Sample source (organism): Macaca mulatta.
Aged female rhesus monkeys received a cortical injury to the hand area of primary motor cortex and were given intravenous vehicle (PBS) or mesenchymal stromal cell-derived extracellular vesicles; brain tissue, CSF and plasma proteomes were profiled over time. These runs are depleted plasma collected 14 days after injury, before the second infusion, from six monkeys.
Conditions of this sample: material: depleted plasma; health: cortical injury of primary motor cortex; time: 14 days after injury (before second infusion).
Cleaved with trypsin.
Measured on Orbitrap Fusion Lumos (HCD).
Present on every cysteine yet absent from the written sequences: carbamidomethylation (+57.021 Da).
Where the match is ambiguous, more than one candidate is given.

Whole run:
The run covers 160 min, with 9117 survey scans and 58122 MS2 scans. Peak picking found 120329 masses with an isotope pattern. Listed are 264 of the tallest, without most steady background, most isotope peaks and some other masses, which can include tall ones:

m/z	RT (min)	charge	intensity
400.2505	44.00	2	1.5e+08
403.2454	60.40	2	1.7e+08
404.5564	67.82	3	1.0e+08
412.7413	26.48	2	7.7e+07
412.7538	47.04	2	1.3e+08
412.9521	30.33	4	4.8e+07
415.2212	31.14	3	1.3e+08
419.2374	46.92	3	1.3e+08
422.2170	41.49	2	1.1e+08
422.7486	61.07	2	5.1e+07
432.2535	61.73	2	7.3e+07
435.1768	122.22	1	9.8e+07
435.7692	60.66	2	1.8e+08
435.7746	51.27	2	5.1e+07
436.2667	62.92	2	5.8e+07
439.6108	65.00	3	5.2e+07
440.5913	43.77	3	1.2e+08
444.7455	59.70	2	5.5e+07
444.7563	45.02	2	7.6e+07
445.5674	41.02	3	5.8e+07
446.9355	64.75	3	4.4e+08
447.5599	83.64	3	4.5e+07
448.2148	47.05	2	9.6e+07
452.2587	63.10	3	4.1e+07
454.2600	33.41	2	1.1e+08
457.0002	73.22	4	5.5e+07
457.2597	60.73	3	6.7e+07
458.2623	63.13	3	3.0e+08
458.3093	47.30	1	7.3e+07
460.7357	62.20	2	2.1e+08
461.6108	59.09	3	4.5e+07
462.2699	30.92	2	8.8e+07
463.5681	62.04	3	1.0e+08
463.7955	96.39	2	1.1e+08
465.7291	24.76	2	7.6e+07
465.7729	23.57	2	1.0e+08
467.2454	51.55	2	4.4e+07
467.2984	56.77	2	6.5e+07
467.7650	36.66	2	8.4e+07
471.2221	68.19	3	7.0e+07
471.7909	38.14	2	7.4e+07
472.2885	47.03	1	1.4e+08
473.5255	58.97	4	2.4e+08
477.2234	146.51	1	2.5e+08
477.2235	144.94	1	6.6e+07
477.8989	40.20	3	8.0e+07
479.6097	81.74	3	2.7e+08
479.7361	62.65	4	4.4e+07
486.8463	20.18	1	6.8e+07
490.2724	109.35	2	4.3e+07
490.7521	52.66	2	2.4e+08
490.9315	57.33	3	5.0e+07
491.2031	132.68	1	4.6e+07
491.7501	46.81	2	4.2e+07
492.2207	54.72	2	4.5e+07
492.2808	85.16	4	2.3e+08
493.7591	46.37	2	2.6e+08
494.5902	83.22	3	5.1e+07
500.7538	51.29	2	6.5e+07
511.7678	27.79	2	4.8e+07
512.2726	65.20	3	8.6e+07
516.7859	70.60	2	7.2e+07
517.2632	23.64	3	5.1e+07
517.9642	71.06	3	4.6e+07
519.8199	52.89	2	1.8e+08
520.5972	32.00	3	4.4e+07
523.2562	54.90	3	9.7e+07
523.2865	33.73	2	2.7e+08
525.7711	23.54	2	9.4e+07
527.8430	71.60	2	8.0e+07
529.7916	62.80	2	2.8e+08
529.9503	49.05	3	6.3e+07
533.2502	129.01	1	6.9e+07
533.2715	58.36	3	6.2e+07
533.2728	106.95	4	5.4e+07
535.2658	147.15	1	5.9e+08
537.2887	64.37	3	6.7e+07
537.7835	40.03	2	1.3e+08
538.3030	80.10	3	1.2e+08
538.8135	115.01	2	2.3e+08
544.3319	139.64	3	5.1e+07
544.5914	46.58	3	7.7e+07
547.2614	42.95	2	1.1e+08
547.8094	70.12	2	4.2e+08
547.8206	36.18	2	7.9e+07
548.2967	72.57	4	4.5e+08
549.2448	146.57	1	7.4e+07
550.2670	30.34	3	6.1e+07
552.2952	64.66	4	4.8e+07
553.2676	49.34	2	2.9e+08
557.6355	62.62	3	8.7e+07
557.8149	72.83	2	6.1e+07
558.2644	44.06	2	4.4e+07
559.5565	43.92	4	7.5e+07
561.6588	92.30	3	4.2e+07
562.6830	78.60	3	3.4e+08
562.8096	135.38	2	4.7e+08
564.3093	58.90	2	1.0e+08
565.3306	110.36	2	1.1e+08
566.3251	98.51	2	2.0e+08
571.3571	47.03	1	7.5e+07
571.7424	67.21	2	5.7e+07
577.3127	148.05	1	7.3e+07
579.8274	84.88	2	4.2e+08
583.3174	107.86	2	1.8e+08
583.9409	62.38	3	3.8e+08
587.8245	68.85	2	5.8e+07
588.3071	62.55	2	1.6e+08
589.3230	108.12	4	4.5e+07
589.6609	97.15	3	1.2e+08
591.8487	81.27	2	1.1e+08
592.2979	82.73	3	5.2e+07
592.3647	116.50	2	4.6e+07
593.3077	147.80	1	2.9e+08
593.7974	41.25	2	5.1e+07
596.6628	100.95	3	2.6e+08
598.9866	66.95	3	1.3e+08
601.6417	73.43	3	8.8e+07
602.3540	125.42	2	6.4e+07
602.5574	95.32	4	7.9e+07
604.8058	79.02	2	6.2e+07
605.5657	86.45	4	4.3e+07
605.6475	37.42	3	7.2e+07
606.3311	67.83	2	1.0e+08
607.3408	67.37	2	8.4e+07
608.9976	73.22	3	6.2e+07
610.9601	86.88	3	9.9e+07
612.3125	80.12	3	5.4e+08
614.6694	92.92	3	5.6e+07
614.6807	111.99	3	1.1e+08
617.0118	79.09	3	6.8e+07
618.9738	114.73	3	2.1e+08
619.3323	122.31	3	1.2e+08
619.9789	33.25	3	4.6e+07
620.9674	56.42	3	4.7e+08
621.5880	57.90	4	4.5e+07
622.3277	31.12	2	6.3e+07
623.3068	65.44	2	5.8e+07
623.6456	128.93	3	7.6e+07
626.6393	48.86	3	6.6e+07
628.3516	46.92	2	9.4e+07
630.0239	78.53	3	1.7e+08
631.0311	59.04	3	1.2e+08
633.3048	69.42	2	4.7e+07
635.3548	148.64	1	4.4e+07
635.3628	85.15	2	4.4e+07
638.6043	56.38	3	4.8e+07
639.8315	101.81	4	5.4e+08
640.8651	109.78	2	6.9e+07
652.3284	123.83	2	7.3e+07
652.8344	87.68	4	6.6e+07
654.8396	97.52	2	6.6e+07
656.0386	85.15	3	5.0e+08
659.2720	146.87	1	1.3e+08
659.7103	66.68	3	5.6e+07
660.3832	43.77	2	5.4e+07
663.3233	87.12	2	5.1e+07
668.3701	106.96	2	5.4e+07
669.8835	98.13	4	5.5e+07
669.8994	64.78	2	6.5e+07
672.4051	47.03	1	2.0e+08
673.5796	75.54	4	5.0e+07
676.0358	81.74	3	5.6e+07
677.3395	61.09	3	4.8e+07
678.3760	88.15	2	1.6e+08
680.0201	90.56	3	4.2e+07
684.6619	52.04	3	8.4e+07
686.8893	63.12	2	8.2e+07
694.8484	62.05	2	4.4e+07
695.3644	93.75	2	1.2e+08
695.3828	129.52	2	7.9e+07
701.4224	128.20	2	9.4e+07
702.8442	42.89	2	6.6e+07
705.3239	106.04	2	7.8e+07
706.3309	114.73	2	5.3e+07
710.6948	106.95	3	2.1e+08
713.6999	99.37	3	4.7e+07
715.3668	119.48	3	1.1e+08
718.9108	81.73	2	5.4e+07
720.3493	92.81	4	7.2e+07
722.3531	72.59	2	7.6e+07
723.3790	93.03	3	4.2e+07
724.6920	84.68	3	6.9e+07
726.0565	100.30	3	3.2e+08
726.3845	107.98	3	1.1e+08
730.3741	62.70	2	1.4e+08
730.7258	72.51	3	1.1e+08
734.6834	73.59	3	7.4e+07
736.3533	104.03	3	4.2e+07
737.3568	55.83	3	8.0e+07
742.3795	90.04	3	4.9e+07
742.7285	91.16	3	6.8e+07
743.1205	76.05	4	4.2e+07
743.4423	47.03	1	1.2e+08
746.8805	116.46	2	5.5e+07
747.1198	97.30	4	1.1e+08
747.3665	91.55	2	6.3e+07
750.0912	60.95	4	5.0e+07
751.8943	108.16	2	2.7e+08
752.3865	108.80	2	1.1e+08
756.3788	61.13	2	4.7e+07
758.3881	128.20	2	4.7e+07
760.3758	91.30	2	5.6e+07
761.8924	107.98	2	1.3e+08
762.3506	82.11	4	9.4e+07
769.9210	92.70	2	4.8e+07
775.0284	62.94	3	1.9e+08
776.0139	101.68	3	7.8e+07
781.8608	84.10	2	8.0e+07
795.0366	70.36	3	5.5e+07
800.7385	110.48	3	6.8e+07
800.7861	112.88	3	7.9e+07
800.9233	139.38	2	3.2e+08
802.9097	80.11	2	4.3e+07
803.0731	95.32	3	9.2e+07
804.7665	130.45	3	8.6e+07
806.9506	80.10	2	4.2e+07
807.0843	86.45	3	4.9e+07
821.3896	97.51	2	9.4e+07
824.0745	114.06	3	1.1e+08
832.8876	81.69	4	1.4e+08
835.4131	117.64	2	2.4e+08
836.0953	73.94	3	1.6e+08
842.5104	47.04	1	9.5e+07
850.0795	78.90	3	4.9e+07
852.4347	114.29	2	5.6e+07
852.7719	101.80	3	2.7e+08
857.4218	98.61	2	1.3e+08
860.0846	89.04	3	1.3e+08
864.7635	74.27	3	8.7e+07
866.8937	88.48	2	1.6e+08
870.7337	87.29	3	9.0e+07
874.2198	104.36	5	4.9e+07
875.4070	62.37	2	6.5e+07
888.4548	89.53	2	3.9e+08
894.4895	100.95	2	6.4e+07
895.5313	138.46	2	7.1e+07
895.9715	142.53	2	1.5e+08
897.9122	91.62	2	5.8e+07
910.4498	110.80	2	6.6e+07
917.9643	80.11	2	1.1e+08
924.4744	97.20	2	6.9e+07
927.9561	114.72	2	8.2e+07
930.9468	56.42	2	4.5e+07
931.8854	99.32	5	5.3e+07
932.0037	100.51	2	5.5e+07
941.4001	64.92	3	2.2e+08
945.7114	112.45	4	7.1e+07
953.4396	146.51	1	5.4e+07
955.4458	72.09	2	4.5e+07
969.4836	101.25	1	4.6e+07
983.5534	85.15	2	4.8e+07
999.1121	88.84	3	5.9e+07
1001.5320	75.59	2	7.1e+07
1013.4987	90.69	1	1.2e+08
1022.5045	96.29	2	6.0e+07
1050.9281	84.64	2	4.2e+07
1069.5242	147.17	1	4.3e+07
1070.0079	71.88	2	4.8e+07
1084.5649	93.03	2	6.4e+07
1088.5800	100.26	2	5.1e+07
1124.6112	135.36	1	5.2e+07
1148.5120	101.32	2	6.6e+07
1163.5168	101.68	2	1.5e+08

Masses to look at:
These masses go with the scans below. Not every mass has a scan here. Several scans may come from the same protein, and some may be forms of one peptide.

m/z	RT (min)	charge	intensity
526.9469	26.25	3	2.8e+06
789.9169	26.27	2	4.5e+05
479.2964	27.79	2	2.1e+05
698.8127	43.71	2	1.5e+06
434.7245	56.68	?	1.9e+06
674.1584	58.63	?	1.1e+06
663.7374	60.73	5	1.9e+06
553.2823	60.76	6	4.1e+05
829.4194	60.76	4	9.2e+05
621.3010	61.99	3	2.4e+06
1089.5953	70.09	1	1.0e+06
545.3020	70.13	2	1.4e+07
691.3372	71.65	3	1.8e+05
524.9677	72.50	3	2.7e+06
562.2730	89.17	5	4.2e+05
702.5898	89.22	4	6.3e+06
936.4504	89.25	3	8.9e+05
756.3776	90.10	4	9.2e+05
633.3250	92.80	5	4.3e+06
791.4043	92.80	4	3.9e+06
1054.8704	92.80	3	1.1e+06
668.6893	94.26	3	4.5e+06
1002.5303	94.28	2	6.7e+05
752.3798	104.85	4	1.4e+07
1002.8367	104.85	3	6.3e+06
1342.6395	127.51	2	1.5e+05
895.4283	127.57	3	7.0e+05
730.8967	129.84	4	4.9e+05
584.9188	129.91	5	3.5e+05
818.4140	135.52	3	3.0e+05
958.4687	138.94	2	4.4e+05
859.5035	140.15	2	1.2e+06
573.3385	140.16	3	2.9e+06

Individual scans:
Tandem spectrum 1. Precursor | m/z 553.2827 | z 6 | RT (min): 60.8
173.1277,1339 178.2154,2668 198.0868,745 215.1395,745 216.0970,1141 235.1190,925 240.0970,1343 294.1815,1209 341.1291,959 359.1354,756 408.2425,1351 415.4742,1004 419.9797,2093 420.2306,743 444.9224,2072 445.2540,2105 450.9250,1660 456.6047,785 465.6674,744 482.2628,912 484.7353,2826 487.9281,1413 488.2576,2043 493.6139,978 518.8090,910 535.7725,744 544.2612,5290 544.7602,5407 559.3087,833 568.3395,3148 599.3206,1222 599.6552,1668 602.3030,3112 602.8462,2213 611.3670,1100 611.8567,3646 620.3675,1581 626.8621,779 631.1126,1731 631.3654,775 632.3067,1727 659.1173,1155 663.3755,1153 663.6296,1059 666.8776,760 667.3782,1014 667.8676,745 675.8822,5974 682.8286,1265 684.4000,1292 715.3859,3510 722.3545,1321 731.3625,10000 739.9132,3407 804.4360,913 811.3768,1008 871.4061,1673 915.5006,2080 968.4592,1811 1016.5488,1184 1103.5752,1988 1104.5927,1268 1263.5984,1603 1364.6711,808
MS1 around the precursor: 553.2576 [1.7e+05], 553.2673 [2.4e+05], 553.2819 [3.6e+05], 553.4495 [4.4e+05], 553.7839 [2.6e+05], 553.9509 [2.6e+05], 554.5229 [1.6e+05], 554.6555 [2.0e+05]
Putative peptide: KGHVLFRPTVSQQQSCPTCSTSLLNGHFK
Confidence: near certain
Annotated peaks: internal SQ-H2O at 198.09, internal SQ at 216.10, y_2 at 294.18, internal CPT-H2O at 341.13, internal CPT at 359.14, b_11^3+ at 408.24, b_12^3+ at 450.93, y_4 at 488.26, b_13^3+ at 493.61, b_9^2+ at 518.81, b_10^2+ at 568.34, y_5 at 602.30, b_11-H2O^2+ at 602.85, b_11^2+ at 611.86, y_11^2+ at 632.31, b_12-H2O^2+ at 666.88, b_12-NH3^2+ at 667.38, b_12^2+ at 675.88, y_12^2+ at 682.83, y_6 at 715.39, y_13-H2O^2+ at 722.35, y_13^2+ at 731.36, b_13^2+ at 739.91, y_14^2+ at 811.38, y_8 at 915.50, y_9 at 1016.55, y_10 at 1103.58, y_11 at 1263.60, y_12 at 1364.67

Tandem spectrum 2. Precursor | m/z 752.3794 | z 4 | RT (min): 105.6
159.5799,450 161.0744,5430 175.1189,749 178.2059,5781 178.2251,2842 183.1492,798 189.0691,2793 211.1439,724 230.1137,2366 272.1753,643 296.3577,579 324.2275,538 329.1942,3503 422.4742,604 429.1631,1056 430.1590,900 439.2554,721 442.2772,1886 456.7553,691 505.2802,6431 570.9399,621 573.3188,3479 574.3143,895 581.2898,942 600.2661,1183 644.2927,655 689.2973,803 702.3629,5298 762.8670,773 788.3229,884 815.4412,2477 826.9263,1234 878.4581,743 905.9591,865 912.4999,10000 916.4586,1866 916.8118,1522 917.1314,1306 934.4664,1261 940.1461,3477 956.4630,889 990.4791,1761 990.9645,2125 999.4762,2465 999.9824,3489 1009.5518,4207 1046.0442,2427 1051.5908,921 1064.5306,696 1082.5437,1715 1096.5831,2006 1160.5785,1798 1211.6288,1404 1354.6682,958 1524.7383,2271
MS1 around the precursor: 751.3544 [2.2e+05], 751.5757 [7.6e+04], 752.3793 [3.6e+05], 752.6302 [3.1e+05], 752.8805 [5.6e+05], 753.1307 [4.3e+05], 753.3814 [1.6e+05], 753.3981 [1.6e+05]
Putative peptide: GMADQDGLKPIIDKPSEDSPPLEMLGPR
Confidence: near certain
Annotated peaks: a_2 at 161.07, y_1 at 175.12, internal PI-CO at 183.15, b_2 at 189.07, internal PI at 211.14, y_2 at 272.18, internal PII at 324.23, y_3 at 329.19, internal PSED at 429.16, internal ADQD at 430.16, internal PIID at 439.26, y_4 at 442.28, y_8^2+ at 456.76, y_9^2+ at 505.28, y_5 at 573.32, y_6 at 702.36, y_14^2+ at 762.87, b_8 at 788.32, y_7 at 815.44, y_15^2+ at 826.93, y_8 at 912.50, y_25^3+ at 916.46, y_26^3+ at 940.15, b_19-H2O^2+ at 990.48, b_19-NH3^2+ at 990.96, b_19^2+ at 999.48, b_19^2+ isotope at 999.98, y_9 at 1009.55, y_19^2+ at 1046.04, y_10 at 1096.58, b_13 at 1354.67, y_14 at 1524.74

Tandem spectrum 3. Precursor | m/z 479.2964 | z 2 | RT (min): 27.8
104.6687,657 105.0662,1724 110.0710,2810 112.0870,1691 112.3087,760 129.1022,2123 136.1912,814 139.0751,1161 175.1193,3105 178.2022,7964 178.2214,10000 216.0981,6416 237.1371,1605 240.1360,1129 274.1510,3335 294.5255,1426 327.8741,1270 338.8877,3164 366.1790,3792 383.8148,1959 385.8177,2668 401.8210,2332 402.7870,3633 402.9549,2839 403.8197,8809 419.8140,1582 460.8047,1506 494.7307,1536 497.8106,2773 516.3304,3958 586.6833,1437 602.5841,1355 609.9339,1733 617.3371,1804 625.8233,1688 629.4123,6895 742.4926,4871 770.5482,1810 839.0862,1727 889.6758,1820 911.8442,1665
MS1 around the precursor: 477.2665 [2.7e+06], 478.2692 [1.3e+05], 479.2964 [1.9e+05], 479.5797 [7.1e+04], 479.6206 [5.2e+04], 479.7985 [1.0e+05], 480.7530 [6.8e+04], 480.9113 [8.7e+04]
Putative peptide: SQILKNVR
Confidence: likely
Annotated peaks: Imm-R-NH3 at 112.09, y_1 at 175.12, b_2 at 216.10, y_4 at 516.33, y_5 at 629.41, y_6 at 742.49

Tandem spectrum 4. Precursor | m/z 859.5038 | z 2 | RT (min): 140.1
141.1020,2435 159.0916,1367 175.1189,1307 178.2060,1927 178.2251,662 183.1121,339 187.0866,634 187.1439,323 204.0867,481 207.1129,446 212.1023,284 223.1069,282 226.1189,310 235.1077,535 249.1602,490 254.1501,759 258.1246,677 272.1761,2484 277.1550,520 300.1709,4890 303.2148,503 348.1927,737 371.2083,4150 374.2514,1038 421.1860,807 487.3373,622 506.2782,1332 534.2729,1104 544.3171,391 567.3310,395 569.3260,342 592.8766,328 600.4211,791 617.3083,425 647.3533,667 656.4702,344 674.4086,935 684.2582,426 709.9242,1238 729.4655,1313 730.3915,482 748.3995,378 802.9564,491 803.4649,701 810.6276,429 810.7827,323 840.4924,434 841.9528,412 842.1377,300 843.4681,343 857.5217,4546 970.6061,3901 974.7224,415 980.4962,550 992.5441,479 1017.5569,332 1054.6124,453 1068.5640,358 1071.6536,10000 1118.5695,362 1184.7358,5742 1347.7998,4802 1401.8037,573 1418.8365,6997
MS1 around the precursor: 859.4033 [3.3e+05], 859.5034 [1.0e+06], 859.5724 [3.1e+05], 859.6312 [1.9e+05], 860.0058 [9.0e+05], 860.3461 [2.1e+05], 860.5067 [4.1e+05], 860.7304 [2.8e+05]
Putative peptide: LWAYLTIQELLAKR
Confidence: near certain
Annotated peaks: Imm-W at 159.09, y_1 at 175.12, internal AY-CO at 207.11, internal AY at 235.11, internal YL-CO at 249.16, internal WA at 258.12, a_2 at 272.18, internal YL at 277.16, b_2 at 300.17, y_2 at 303.21, internal AYL at 348.19, b_3 at 371.21, y_3 at 374.25, internal WAY at 421.19, y_4 at 487.34, a_4 at 506.28, b_4 at 534.27, y_10^2+ at 592.88, y_5 at 600.42, b_5 at 647.35, y_11^2+ at 674.41, y_12^2+ at 709.92, y_6 at 729.47, b_6-H2O at 730.39, b_6 at 748.40, y_13^2+ at 802.96, y_13^2+ isotope at 803.46, y_7-NH3 at 840.49, b_7-H2O at 843.47, y_7 at 857.52, y_8 at 970.61, y_9 at 1071.65, y_10 at 1184.74, y_11 at 1347.80, y_12-NH3 at 1401.80, y_12 at 1418.84

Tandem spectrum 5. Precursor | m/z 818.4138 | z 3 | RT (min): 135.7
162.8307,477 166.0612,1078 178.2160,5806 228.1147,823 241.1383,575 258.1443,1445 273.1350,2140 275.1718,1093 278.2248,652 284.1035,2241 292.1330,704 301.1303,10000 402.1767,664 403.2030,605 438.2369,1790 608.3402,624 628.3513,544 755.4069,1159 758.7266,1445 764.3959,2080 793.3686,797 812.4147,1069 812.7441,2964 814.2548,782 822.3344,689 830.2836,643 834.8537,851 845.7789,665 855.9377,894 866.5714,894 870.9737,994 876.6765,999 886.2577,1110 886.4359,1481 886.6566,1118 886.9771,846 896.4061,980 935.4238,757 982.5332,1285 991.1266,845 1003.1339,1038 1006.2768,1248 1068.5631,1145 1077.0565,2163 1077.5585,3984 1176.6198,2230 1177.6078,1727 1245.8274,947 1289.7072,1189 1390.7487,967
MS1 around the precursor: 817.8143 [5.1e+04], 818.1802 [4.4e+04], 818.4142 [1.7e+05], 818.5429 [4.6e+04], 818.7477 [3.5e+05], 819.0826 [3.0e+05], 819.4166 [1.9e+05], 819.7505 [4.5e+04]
Putative peptide: YHTDTGFLQTLGHNLFGLYQK
Confidence: near certain
Annotated peaks: y_2-NH3 at 258.14, a_2 at 273.14, y_2 at 275.17, b_2 at 301.13, b_3 at 402.18, y_3 at 438.24, y_5 at 608.34, y_6 at 755.41, b_14^2+ at 793.37, precursor-H2O^3+ at 812.41, precursor-NH3^3+ at 812.74, b_7 at 822.33, b_8 at 935.42, y_8 at 982.53, y_19^2+ at 1077.06, y_19^2+ isotope at 1077.56, y_10 at 1176.62, y_11 at 1289.71, y_12 at 1390.75

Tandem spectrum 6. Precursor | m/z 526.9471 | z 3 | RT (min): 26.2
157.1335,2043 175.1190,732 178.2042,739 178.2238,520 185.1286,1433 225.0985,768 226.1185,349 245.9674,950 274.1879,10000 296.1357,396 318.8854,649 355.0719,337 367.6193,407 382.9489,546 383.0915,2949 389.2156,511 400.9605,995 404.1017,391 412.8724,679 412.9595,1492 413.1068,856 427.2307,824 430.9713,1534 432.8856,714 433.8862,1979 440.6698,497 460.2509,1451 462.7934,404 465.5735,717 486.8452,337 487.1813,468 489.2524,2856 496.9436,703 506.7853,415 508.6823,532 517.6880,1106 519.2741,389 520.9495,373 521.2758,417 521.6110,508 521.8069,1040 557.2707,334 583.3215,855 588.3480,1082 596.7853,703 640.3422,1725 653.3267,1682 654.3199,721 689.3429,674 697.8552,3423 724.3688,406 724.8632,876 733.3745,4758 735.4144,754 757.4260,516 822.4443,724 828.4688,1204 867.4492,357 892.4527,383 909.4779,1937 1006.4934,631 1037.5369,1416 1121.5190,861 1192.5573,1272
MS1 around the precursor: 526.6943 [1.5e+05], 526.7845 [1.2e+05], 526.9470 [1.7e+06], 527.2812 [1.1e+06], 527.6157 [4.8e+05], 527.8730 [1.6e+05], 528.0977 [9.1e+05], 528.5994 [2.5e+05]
Putative peptide: IADNKQSSFKADVR
Confidence: near certain
Annotated peaks: a_2 at 157.13, y_1 at 175.12, b_2 at 185.13, y_2 at 274.19, y_3 at 389.22, y_11^3+ at 427.23, y_4 at 460.25, y_12^3+ at 465.57, y_13^3+ at 489.25, y_9^2+ at 519.27, precursor-H2O^3+ at 520.95, precursor-NH3^3+ at 521.28, precursor-NH3^3+ isotope at 521.61, y_10^2+ at 583.32, y_5 at 588.35, y_11^2+ at 640.34, b_12^2+ at 653.33, y_12-NH3^2+ at 689.34, y_12^2+ at 697.86, y_13-H2O^2+ at 724.37, y_13-NH3^2+ at 724.86, y_13^2+ at 733.37, y_6 at 735.41, y_7 at 822.44, y_8-NH3 at 892.45, y_8 at 909.48, y_9 at 1037.54

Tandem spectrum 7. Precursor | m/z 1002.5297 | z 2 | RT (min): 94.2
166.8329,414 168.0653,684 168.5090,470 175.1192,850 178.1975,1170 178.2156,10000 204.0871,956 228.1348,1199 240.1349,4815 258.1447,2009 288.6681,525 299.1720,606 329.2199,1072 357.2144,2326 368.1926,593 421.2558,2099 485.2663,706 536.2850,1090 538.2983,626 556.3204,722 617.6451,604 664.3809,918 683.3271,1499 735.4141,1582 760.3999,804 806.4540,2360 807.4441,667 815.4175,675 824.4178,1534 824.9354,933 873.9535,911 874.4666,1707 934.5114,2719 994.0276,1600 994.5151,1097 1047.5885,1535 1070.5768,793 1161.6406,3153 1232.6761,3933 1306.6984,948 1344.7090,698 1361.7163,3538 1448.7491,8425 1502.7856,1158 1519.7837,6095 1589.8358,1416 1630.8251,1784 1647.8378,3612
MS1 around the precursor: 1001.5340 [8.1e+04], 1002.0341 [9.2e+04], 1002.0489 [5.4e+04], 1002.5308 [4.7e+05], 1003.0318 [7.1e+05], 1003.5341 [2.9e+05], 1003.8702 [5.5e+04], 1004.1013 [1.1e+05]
Putative peptide: GSLVQASEANLQAAKDFVR
Confidence: near certain
Annotated peaks: y_1 at 175.12, internal VQ at 228.13, b_3-H2O at 240.13, b_3 at 258.14, internal VQA at 299.17, a_4 at 329.22, b_4 at 357.21, y_3 at 421.26, b_5 at 485.27, y_4 at 536.29, b_6-H2O at 538.30, y_5 at 664.38, y_6 at 735.41, y_14^2+ at 760.40, y_7 at 806.45, y_15-H2O^2+ at 815.42, y_15^2+ at 824.42, y_16^2+ at 873.95, y_8 at 934.51, precursor-NH3^2+ at 994.03, y_9 at 1047.59, y_10 at 1161.64, y_11 at 1232.68, y_12-NH3 at 1344.71, y_12 at 1361.72, y_13 at 1448.75, y_14 at 1519.78, y_15-NH3 at 1630.83, y_15 at 1647.84

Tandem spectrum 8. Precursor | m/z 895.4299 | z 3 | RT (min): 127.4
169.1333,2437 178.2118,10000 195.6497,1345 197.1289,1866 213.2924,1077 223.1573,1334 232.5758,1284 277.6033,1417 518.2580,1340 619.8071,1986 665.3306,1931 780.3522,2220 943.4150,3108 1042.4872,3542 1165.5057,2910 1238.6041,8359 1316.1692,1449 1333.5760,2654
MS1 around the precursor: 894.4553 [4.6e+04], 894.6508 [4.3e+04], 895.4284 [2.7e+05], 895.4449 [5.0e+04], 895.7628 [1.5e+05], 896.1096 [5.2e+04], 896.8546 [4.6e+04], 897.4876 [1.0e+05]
Putative peptide: YGVGQCITDNGPAIPVVYDFGDAQK
Confidence: very likely
Annotated peaks: internal PV-CO at 169.13, internal PV at 197.13, y_5 at 518.26, y_11^2+ at 619.81, y_6 at 665.33, y_7 at 780.35, y_8 at 943.42, y_9 at 1042.49, b_11 at 1165.51, y_11 at 1238.60, b_13 at 1333.58

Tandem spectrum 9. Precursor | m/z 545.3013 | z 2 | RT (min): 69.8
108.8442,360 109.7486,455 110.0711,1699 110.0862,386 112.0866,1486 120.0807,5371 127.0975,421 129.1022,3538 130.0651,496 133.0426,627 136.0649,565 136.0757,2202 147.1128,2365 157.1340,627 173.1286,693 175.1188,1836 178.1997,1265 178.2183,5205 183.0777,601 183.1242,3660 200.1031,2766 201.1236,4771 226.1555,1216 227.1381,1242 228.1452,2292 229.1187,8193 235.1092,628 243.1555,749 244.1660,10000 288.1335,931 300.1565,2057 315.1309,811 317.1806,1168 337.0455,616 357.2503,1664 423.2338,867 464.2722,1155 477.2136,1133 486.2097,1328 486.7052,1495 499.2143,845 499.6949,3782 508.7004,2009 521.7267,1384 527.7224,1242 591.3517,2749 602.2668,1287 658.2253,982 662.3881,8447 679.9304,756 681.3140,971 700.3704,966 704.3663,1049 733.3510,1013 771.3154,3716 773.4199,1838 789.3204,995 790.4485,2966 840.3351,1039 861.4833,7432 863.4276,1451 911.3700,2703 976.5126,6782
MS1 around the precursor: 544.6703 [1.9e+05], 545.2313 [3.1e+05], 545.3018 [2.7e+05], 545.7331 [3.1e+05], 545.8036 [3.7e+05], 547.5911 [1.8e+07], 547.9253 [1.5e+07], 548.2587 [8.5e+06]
Putative peptide: LDAQASFLPK
Confidence: near certain
Annotated peaks: Imm-F at 120.08, y_1-H2O at 129.10, y_1 at 147.11, internal AQ at 200.10, a_2 at 201.12, y_2-H2O at 226.16, y_2-NH3 at 227.14, b_2 at 229.12, internal SF at 235.11, y_2 at 244.17, b_3 at 300.16, internal DAQ at 315.13, y_3 at 357.25, y_5 at 591.35, y_6 at 662.39, b_7 at 733.35, y_7-NH3 at 773.42, y_7 at 790.45, y_8 at 861.48, y_9 at 976.51

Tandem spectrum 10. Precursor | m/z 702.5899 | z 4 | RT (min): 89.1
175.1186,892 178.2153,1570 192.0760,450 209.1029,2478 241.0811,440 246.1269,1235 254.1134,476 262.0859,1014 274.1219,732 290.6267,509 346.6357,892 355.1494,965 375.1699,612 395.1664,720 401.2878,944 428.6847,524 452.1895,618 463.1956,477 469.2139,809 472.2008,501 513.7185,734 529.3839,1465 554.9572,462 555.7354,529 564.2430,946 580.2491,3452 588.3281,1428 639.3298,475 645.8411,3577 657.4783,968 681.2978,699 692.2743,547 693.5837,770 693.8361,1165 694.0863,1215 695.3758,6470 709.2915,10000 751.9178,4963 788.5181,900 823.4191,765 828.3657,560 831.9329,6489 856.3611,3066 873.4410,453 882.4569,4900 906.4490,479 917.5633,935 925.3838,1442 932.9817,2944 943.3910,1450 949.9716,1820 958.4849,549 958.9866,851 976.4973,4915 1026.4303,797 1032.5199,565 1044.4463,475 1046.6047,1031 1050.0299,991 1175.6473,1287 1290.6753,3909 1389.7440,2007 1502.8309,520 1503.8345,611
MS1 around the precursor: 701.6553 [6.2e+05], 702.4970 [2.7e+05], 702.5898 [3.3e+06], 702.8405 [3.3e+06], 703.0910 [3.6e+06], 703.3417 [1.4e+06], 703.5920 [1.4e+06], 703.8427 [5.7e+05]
Putative peptide: AHGEGQEFSTTCLVDEEEMKKLLR
Confidence: near certain
Annotated peaks: y_1 at 175.12, b_2 at 209.10, internal CL-CO at 246.13, internal TC at 262.09, internal CL at 274.12, b_6^2+ at 290.63, b_7-NH3^2+ at 346.64, b_7^2+ at 355.15, internal TCL at 375.17, b_4 at 395.17, y_3 at 401.29, b_8^2+ at 428.68, b_5 at 452.19, b_9-H2O^2+ at 463.20, b_9^2+ at 472.20, b_10-H2O^2+ at 513.72, y_4 at 529.38, y_13^3+ at 554.96, b_11-H2O^2+ at 564.24, b_6 at 580.25, y_9^2+ at 588.33, y_10^2+ at 645.84, y_5 at 657.48, a_7 at 681.30, y_11^2+ at 695.38, b_7 at 709.29, y_12^2+ at 751.92, y_6 at 788.52, y_13-NH3^2+ at 823.42, a_8 at 828.37, y_13^2+ at 831.93, b_8 at 856.36, y_14^2+ at 882.46, y_7 at 917.56, b_9-H2O at 925.38, y_15^2+ at 932.98, b_9 at 943.39, y_16^2+ at 976.50, b_10-H2O at 1026.43, b_10 at 1044.45, y_8 at 1046.60, y_17^2+ at 1050.03, y_9 at 1175.65, y_10 at 1290.68, y_11 at 1389.74, y_12 at 1502.83, y_12 isotope at 1503.83

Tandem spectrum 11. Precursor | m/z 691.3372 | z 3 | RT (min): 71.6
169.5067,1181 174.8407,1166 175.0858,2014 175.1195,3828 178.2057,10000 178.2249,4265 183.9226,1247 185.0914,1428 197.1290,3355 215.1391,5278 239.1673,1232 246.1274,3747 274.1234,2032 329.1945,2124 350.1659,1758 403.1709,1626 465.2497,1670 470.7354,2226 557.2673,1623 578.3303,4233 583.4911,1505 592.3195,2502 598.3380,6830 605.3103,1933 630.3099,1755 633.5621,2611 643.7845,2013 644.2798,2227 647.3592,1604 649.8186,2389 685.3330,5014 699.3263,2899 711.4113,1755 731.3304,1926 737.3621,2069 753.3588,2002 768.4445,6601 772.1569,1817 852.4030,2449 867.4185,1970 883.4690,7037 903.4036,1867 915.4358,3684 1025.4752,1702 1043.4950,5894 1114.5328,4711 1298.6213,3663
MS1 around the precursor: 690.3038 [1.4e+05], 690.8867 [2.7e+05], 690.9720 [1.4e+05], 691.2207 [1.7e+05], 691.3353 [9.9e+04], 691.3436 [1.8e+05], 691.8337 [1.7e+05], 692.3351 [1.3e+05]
Putative peptide: EIKDKCPSACDGLYFLR
Confidence: near certain
Annotated peaks: y_1 at 175.12, internal PS at 185.09, a_2 at 215.14, b_8-H2O^2+ at 470.74, y_4 at 598.34, b_11-H2O^2+ at 643.78, b_11-NH3^2+ at 644.28, y_11^2+ at 649.82, precursor-H2O^3+ at 685.33, y_5 at 711.41, y_6 at 768.44, y_7 at 883.47, y_15^2+ at 915.44, y_8-H2O at 1025.48, y_8 at 1043.50, y_9 at 1114.53, y_11 at 1298.62

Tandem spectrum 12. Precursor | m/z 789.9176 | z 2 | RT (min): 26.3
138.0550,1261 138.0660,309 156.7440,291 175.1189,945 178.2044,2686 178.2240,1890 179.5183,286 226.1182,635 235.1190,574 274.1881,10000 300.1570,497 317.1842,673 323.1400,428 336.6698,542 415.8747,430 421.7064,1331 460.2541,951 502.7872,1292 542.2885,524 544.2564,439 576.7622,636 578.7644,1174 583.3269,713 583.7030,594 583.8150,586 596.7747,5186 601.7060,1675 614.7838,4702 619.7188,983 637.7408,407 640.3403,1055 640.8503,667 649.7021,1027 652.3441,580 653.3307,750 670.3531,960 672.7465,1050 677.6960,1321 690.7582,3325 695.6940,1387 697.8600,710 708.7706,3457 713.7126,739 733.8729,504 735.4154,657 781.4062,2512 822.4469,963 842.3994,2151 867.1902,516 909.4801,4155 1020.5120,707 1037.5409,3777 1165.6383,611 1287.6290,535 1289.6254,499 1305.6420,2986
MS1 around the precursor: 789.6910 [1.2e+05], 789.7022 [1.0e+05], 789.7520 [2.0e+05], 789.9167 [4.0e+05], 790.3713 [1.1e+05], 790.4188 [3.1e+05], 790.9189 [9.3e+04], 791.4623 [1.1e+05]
The same neutral mass as scan 6, at another charge and at about the same time. Shared peaks include that scan's y_4, y_6, y_7, y_8, y_9, y_10^2+, y_11^2+ and y_12^2+.
Putative peptide: IADNKQSSFKADVR
Confidence: near certain
Annotated peaks: y_1 at 175.12, y_2 at 274.19, b_3 at 300.16, y_4 at 460.25, b_5 at 542.29, y_10^2+ at 583.33, y_11^2+ at 640.34, b_6-H2O at 652.34, b_12^2+ at 653.33, b_6 at 670.35, y_12^2+ at 697.86, y_6 at 735.42, precursor-NH3^2+ at 781.41, y_7 at 822.45, y_8 at 909.48, y_9-NH3 at 1020.51, y_9 at 1037.54, y_10 at 1165.64, b_12-H2O at 1287.63, b_12 at 1305.64

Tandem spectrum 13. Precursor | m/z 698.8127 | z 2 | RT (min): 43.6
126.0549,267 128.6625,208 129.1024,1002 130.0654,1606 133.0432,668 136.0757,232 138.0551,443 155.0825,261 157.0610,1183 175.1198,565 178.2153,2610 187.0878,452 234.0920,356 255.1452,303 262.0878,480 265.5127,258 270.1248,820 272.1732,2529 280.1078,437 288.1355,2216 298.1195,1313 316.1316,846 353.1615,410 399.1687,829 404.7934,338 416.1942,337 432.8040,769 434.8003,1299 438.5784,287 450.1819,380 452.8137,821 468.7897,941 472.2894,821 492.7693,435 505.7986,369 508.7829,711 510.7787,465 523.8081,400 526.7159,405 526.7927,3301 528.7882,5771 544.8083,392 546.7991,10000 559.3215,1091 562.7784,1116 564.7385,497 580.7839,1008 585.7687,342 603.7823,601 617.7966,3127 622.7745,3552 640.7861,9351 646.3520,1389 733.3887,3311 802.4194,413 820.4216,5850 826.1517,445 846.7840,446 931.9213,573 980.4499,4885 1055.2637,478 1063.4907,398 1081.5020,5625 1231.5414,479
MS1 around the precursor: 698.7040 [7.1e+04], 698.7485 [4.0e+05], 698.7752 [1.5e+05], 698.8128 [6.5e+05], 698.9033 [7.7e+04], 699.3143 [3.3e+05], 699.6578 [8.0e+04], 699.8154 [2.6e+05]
Putative peptide: EWTCSSSSSLPR
Confidence: near certain
Annotated peaks: Imm-C(cam) at 133.04, y_1 at 175.12, y_2-NH3 at 255.15, y_2 at 272.17, a_2 at 288.14, b_2-H2O at 298.12, b_2 at 316.13, b_3-H2O at 399.17, y_4 at 472.29, y_5 at 559.32, y_6 at 646.35, y_7 at 733.39, y_8-H2O at 802.42, y_8 at 820.42, y_9 at 980.45, y_10-H2O at 1063.49, y_10 at 1081.50

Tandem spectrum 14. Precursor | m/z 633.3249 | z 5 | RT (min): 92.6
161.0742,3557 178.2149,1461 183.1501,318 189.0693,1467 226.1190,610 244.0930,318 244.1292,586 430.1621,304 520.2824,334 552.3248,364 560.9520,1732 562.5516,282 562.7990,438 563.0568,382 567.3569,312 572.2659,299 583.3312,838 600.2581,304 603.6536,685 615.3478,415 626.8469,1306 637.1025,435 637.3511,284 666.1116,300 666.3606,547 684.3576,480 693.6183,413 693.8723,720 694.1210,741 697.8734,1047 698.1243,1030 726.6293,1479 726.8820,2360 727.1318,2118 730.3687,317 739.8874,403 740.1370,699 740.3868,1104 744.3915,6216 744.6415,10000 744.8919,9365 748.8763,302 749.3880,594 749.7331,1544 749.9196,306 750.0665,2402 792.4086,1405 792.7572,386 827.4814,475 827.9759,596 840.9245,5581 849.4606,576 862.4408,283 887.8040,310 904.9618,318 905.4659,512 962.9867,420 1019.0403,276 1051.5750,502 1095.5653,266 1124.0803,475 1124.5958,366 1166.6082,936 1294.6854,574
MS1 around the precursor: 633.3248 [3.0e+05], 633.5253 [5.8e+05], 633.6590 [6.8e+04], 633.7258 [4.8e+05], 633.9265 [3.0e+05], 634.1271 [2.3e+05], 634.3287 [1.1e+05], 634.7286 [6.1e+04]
Against scan 2, the neutral mass is about 156.10 Da heavier. Recurring here: scan 2's b_2. Moved by the same mass, divided by the ion's charge: scan 2's y_9^2+ to 583.33 (y_10^2+ here), y_14^2+ to 840.92 (y_15^2+ here), y_15^2+ to 904.96 (y_16^2+ here), y_19^2+ to 1124.08 (y_20^2+ here).
Putative peptide: GMADQDGLKPIIDKPSEDSPPLEMLGPRR
Confidence: very likely
Annotated peaks: a_2 at 161.07, b_2 at 189.07, y_15^3+ at 560.95, y_10^2+ at 583.33, y_16^3+ at 603.65, y_11^2+ at 626.85, y_12^2+ at 684.36, y_13-H2O^2+ at 739.89, y_13^2+ at 748.88, y_20^3+ at 749.73, y_20^3+ isotope at 750.07, y_14^2+ at 792.41, y_15^2+ at 840.92, y_16^2+ at 904.96, y_16^2+ isotope at 905.47, y_18^2+ at 1019.04, y_9-NH3 at 1051.58, y_20^2+ at 1124.08

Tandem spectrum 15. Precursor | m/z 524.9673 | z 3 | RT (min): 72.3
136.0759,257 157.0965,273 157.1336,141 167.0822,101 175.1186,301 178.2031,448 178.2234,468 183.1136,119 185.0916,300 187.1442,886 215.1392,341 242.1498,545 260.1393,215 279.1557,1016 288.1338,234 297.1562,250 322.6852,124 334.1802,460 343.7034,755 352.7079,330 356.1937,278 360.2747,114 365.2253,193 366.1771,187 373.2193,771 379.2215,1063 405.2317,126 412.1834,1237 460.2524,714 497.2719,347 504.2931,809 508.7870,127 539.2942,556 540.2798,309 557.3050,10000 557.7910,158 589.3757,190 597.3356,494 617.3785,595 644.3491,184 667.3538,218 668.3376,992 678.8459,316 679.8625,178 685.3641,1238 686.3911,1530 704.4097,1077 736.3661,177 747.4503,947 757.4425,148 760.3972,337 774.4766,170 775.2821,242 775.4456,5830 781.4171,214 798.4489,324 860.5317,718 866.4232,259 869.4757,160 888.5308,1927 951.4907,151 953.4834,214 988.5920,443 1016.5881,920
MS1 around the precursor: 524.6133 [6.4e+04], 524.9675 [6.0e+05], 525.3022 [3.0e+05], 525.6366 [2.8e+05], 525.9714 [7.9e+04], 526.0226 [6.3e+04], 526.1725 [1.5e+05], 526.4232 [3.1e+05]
Putative peptide: RTFVLSALQPSPTR
Confidence: near certain
Annotated peaks: internal PS-CO at 157.10, internal PS-H2O at 167.08, y_1 at 175.12, internal PS at 185.09, internal LQ at 242.15, y_5^2+ at 279.16, y_6-H2O^2+ at 334.18, b_6-H2O^2+ at 343.70, b_6^2+ at 352.71, y_3-NH3 at 356.19, y_3 at 373.22, b_7-H2O^2+ at 379.22, y_4 at 460.25, b_4 at 504.29, y_5-H2O at 539.29, y_5-NH3 at 540.28, y_5 at 557.31, b_5 at 617.38, y_6-H2O at 667.35, y_6-NH3 at 668.34, y_6 at 685.36, b_6 at 704.41, a_7 at 747.45, b_7-H2O at 757.44, b_7 at 775.45, y_7-NH3 at 781.42, y_7 at 798.45, a_8 at 860.53, b_8 at 888.53, a_9 at 988.59, b_9 at 1016.59

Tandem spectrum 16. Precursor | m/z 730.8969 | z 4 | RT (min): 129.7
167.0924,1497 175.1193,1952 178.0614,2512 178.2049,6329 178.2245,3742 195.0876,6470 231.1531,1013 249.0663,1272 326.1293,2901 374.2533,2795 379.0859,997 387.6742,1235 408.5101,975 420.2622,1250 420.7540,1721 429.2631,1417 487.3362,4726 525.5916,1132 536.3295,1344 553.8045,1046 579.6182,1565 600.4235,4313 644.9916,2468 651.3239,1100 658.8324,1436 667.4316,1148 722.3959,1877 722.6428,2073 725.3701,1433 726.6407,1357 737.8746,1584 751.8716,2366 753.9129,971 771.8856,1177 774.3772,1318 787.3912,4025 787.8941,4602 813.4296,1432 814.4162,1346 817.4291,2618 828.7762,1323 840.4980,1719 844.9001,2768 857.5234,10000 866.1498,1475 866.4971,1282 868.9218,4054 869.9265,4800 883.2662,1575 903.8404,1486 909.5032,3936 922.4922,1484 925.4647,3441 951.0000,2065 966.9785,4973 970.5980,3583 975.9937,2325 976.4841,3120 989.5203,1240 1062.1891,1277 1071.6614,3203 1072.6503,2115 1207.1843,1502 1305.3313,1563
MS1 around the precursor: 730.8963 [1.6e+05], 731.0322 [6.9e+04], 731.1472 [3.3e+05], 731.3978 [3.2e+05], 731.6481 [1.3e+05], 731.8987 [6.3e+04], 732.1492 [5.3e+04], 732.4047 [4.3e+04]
Relative to scan 4, this peptide measures about 1202.57 Da heavier. Recurring here: that scan's y_1, y_3, y_4, y_5, y_7, y_8 and y_9.
Putative peptide: GHMLENHVERLWAYLTIQELLAKR
Confidence: near certain
Annotated peaks: a_2 at 167.09, y_1 at 175.12, b_2 at 195.09, b_3 at 326.13, y_3 at 374.25, y_7-H2O^2+ at 420.26, y_7-NH3^2+ at 420.75, y_7^2+ at 429.26, y_4 at 487.34, y_9^2+ at 536.33, b_14^3+ at 579.62, y_5 at 600.42, b_11^2+ at 658.83, precursor-NH3^4+ at 726.64, b_12^2+ at 751.87, b_13^2+ at 787.39, b_13^2+ isotope at 787.89, y_7-NH3 at 840.50, y_7 at 857.52, b_14^2+ at 868.92, y_22^3+ at 909.50, b_15^2+ at 925.46, b_16-H2O^2+ at 966.98, y_8 at 970.60, b_16^2+ at 975.99, y_9 at 1071.66

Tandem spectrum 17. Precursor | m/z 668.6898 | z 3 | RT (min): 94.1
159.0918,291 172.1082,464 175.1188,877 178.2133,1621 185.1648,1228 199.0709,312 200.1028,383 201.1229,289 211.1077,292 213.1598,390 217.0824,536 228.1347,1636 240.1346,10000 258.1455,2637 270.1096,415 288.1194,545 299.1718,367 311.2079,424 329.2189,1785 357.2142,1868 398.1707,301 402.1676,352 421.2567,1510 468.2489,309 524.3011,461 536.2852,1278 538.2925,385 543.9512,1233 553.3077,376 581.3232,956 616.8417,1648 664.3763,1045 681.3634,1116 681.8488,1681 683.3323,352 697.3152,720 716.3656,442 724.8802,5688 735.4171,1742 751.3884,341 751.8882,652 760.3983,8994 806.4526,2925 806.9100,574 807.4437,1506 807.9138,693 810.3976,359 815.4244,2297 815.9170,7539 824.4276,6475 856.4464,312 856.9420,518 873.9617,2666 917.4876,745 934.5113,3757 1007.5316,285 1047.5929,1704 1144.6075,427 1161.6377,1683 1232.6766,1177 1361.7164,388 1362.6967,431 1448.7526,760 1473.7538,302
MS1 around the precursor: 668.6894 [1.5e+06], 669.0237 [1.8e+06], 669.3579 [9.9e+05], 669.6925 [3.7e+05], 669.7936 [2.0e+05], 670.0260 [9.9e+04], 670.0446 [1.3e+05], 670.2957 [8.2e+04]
Same neutral mass as scan 7, in a different charge state and at about the same time. Recurring here: scan 7's y_9, y_10, y_11, y_12, y_13, y_14^2+, y_15^2+ and y_16^2+.
Putative peptide: GSLVQASEANLQAAKDFVR
Confidence: near certain
Annotated peaks: internal QA-CO at 172.11, y_1 at 175.12, internal LV-CO at 185.16, internal SE-H2O at 199.07, internal QA at 200.10, internal SL at 201.12, internal LV at 213.16, internal SE at 217.08, internal VQ at 228.13, b_3-H2O at 240.13, b_3 at 258.15, internal ASE-H2O at 270.11, internal ASE at 288.12, internal VQA at 299.17, a_4 at 329.22, b_4 at 357.21, y_3 at 421.26, b_5-NH3 at 468.25, y_9^2+ at 524.30, y_4 at 536.29, y_10^2+ at 581.32, y_11^2+ at 616.84, y_5 at 664.38, y_12^2+ at 681.36, y_13-NH3^2+ at 716.37, y_13^2+ at 724.88, y_6 at 735.42, y_14-H2O^2+ at 751.39, y_14-NH3^2+ at 751.89, y_14^2+ at 760.40, y_7 at 806.45, y_15-H2O^2+ at 815.42, y_15-NH3^2+ at 815.92, y_15^2+ at 824.43, b_17-H2O^2+ at 856.94, y_16^2+ at 873.96, y_8-NH3 at 917.49, y_8 at 934.51, y_9 at 1047.59, y_10-NH3 at 1144.61, y_10 at 1161.64, y_11 at 1232.68, y_12 at 1361.72, y_13 at 1448.75

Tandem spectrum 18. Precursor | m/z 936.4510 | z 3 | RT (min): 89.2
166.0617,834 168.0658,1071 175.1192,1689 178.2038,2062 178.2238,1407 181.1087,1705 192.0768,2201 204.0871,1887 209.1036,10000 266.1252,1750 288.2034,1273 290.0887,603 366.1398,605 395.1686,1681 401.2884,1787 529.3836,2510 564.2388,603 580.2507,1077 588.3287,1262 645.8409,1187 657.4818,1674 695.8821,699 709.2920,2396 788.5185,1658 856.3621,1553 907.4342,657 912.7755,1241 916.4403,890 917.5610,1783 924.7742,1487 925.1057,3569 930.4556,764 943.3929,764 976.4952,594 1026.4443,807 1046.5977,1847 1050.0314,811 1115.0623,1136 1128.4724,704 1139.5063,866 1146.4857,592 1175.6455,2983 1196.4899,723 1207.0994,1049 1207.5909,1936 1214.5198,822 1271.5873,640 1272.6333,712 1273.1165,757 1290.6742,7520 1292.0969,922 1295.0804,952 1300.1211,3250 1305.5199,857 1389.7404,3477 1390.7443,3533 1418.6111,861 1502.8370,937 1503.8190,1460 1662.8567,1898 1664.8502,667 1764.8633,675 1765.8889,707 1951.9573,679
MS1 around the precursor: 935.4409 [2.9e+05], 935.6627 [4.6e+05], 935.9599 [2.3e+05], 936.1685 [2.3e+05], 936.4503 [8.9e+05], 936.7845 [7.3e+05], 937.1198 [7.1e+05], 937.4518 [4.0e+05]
Same neutral mass as scan 10, in a different charge state and at about the same time. Shared peaks include that scan's y_9, y_9^2+, y_10, y_10^2+, y_11, y_12, y_16^2+ and y_17^2+.
Putative peptide: AHGEGQEFSTTCLVDEEEMKKLLR
Confidence: near certain
Annotated peaks: y_1 at 175.12, a_2 at 181.11, b_2 at 209.10, b_3 at 266.13, y_2 at 288.20, b_4 at 395.17, y_3 at 401.29, y_4 at 529.38, b_11-H2O^2+ at 564.24, b_6 at 580.25, y_9^2+ at 588.33, y_10^2+ at 645.84, y_5 at 657.48, b_7 at 709.29, y_6 at 788.52, b_8 at 856.36, y_23^3+ at 912.78, y_7 at 917.56, precursor-H2O^3+ at 930.46, b_9 at 943.39, y_16^2+ at 976.50, y_8 at 1046.60, y_17^2+ at 1050.03, b_11-NH3 at 1128.47, y_9 at 1175.65, y_20^2+ at 1207.10, y_20^2+ isotope at 1207.59, y_10 at 1290.67, y_22^2+ at 1300.12, b_12 at 1305.52, y_11 at 1389.74, y_11 isotope at 1390.74, b_13 at 1418.61, y_12 at 1502.84, y_13 at 1662.86

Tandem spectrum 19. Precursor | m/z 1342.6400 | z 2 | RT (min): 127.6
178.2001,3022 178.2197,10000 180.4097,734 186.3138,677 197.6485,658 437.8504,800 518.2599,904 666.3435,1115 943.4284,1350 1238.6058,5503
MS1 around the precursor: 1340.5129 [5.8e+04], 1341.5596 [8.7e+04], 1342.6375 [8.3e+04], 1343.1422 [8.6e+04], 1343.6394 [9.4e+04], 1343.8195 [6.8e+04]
The same neutral mass as scan 8, at another charge and at about the same time. Shared peaks include that scan's y_5, y_8 and y_11.
Putative peptide: YGVGQCITDNGPAIPVVYDFGDAQK
Confidence: toss-up
Annotated peaks: y_5 at 518.26, y_8 at 943.43, y_11 at 1238.61

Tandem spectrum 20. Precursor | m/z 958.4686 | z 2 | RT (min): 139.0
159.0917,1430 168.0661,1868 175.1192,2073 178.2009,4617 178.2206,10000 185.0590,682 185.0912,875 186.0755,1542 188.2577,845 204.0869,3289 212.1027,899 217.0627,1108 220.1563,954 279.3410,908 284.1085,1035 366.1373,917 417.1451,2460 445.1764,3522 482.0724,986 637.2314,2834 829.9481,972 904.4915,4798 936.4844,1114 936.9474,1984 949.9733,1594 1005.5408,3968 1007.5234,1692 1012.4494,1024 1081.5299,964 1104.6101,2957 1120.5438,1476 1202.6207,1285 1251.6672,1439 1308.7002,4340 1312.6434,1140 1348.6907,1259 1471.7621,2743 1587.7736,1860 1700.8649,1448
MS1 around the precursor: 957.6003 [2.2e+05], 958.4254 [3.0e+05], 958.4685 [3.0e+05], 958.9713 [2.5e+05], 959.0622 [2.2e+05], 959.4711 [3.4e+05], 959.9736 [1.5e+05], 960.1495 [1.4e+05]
Putative peptide: M[Oxidation]S[Dehydrated]LDYGFVTPLTSMSIR
Confidence: toss-up
Not ruled out: M[Oxidation]SLD[Dehydrated]YGFVTPLTSMSIR, long shot
These differ only in where the modification sits.
Annotated peaks (first sequence): y_1 at 175.12, b_2 at 217.06, b_4 at 445.18, y_8 at 904.49, y_9 at 1005.54, b_9 at 1012.45, y_10 at 1104.61, y_11 at 1251.67, y_12 at 1308.70, y_13 at 1471.76

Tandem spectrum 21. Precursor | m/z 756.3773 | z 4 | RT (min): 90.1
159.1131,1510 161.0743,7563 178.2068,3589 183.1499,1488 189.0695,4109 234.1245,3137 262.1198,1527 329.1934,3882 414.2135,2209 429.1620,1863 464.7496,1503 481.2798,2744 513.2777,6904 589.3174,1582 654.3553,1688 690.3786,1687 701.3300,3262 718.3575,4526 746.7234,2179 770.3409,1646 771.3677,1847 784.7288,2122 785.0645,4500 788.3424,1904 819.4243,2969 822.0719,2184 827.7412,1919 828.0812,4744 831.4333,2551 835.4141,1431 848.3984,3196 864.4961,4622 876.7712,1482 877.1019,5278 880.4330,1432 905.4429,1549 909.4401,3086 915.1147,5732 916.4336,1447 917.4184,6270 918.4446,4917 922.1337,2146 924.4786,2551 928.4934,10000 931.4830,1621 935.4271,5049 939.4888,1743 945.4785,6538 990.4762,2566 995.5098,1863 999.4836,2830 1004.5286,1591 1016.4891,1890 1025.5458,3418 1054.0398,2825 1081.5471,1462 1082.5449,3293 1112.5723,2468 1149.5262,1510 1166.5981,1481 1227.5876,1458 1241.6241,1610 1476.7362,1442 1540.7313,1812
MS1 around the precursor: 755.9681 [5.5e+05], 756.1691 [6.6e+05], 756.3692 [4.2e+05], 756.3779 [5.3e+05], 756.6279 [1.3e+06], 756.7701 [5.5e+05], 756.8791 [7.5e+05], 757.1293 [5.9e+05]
Relative to scan 2, the neutral mass is about 15.99 Da heavier. Shared peaks include that scan's b_2, b_19^2+ and y_3. Moved by the same mass, divided by the ion's charge: that scan's y_5 to 589.32, y_6 to 718.36, y_7 to 831.43, y_8 to 928.49, y_8^2+ to 464.75.
Putative peptide: GMADQDGLKPIIDKPSEDSPPLEM[Oxidation]LGPR
Confidence: very likely
Annotated peaks: a_2 at 161.07, b_2 at 189.07, y_3 at 329.19, internal PSED at 429.16, y_8^2+ at 464.75, y_9-CH4SO^2+ at 481.28, y_9^2+ at 513.28, y_5 at 589.32, y_6-CH4SO at 654.36, y_6-NH3 at 701.33, y_6 at 718.36, y_7 at 831.43, y_8-CH4SO at 864.50, y_8 at 928.49, y_26^3+ at 945.48, b_19-H2O^2+ at 990.48, b_19^2+ at 999.48, y_9 at 1025.55, y_19^2+ at 1054.04, y_10 at 1112.57, y_11 at 1227.59, y_14-CH4SO at 1476.74, y_14 at 1540.73

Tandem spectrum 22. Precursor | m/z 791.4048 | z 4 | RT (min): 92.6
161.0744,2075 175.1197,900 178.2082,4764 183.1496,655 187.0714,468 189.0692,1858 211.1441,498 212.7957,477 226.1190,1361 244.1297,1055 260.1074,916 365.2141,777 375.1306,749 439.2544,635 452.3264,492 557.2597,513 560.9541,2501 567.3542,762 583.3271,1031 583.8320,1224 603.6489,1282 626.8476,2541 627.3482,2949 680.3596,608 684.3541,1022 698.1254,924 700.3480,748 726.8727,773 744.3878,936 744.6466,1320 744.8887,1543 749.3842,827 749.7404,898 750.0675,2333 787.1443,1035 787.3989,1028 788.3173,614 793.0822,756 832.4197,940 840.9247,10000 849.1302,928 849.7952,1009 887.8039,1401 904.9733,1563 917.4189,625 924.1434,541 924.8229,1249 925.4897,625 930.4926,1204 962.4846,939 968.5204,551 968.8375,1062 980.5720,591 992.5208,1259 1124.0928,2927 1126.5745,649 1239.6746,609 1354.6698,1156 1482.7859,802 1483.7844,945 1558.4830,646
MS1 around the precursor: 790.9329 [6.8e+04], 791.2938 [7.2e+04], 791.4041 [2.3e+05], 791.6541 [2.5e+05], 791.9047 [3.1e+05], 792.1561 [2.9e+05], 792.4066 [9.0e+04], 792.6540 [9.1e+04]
Same neutral mass as scan 14, in a different charge state and at about the same time. The peaks in common include that scan's y_11^2+, y_12^2+, y_15^2+, y_15^3+, y_16^2+, y_16^3+, y_20^2+ and y_20^3+.
Putative peptide: GMADQDGLKPIIDKPSEDSPPLEMLGPRR
Confidence: near certain
Annotated peaks: a_2 at 161.07, y_1 at 175.12, internal PI-CO at 183.15, internal AD at 187.07, b_2 at 189.07, internal PI at 211.14, internal DK at 244.13, b_3 at 260.11, y_6^2+ at 365.21, b_4 at 375.13, internal PIID at 439.25, internal LKPI at 452.33, y_15^3+ at 560.95, internal PIIDK at 567.35, y_10^2+ at 583.33, y_10^2+ isotope at 583.83, y_16^3+ at 603.65, y_11^2+ at 626.85, y_11^2+ isotope at 627.35, y_12^2+ at 684.35, y_27^4+ at 744.39, y_20^3+ at 749.74, precursor-NH3^4+ at 787.14, precursor-NH3^4+ isotope at 787.40, b_8 at 788.32, y_15-NH3^2+ at 832.42, y_15^2+ at 840.92, y_23^3+ at 849.13, y_16^2+ at 904.97, y_17^2+ at 962.48, y_26^3+ at 968.52, y_20^2+ at 1124.09, b_11 at 1126.57, b_13 at 1354.67, b_14 at 1482.79, b_14 isotope at 1483.78

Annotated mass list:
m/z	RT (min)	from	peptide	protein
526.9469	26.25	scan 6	IADNKQSSFKADVR	ITIH1
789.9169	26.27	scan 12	IADNKQSSFKADVR	ITIH1
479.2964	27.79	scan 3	SQILKNVR (uncertain)	ITIH1, if the peptide is right
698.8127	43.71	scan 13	EWTCSSSSSLPR	Fibrinogen C-terminal domain-containing protein (G7ME81)
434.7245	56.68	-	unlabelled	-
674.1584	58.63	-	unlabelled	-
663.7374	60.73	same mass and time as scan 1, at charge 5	KGHVLFRPTVSQQQSCPTCSTSLLNGHFK	ITIH1
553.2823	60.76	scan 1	KGHVLFRPTVSQQQSCPTCSTSLLNGHFK	ITIH1
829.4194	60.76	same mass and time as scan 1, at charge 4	KGHVLFRPTVSQQQSCPTCSTSLLNGHFK	ITIH1
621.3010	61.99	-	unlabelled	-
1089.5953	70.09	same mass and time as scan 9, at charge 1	LDAQASFLPK	ITIH1
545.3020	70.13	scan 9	LDAQASFLPK	ITIH1
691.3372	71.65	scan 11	EIKDKCPSACDGLYFLR	Fibrinogen C-terminal domain-containing protein (G7ME81)
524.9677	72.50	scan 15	RTFVLSALQPSPTR	ITIH1
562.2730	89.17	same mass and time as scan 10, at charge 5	AHGEGQEFSTTCLVDEEEMKKLLR	ITIH1
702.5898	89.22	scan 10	AHGEGQEFSTTCLVDEEEMKKLLR	ITIH1
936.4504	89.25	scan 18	AHGEGQEFSTTCLVDEEEMKKLLR	ITIH1
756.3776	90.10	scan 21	GMADQDGLKPIIDKPSEDSPPLEM[Oxidation]LGPR	ITIH1
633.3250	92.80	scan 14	GMADQDGLKPIIDKPSEDSPPLEMLGPRR	ITIH1
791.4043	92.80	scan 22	GMADQDGLKPIIDKPSEDSPPLEMLGPRR	ITIH1
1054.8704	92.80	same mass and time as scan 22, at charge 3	GMADQDGLKPIIDKPSEDSPPLEMLGPRR	ITIH1
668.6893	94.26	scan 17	GSLVQASEANLQAAKDFVR	ITIH1
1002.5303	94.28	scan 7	GSLVQASEANLQAAKDFVR	ITIH1
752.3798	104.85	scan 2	GMADQDGLKPIIDKPSEDSPPLEMLGPR	ITIH1
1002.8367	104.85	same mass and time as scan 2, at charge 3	GMADQDGLKPIIDKPSEDSPPLEMLGPR	ITIH1
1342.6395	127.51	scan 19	YGVGQCITDNGPAIPVVYDFGDAQK (uncertain)	Fibrinogen C-terminal domain-containing protein (G7ME81), if the peptide is right
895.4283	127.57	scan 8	YGVGQCITDNGPAIPVVYDFGDAQK	Fibrinogen C-terminal domain-containing protein (G7ME81)
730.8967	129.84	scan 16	GHMLENHVERLWAYLTIQELLAKR	ITIH1
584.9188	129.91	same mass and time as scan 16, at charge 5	GHMLENHVERLWAYLTIQELLAKR	ITIH1
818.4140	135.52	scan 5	YHTDTGFLQTLGHNLFGLYQK	Fibrinogen C-terminal domain-containing protein (G7ME81)
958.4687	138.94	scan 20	M[Oxidation]S[Dehydrated]LDYGFVTPLTSMSIR (site uncertain)	ITIH1
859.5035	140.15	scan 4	LWAYLTIQELLAKR	ITIH1
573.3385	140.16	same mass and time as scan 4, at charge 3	LWAYLTIQELLAKR	ITIH1

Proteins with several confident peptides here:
- Scans 1, 2, 4, 6, 7, 9, 10, 12, 14, 15, 16, 17, 18, 20, 21 and 22: 11 peptides of Inter-alpha-trypsin inhibitor heavy chain H1 (ITIH1, F7GAT9). These scans cover residues 205-214, 229-257, 342-360, 515-552, 555-578 and 596-654 of its 911 residues. Scan 3 may belong here too.
- Scans 5, 8, 11 and 13: 4 peptides of Fibrinogen C-terminal domain-containing protein (EGK_01516, G7ME81). These scans cover residues 28-39, 43-59, 169-189 and 194-218 of its 313 residues. Scan 19 may belong here too.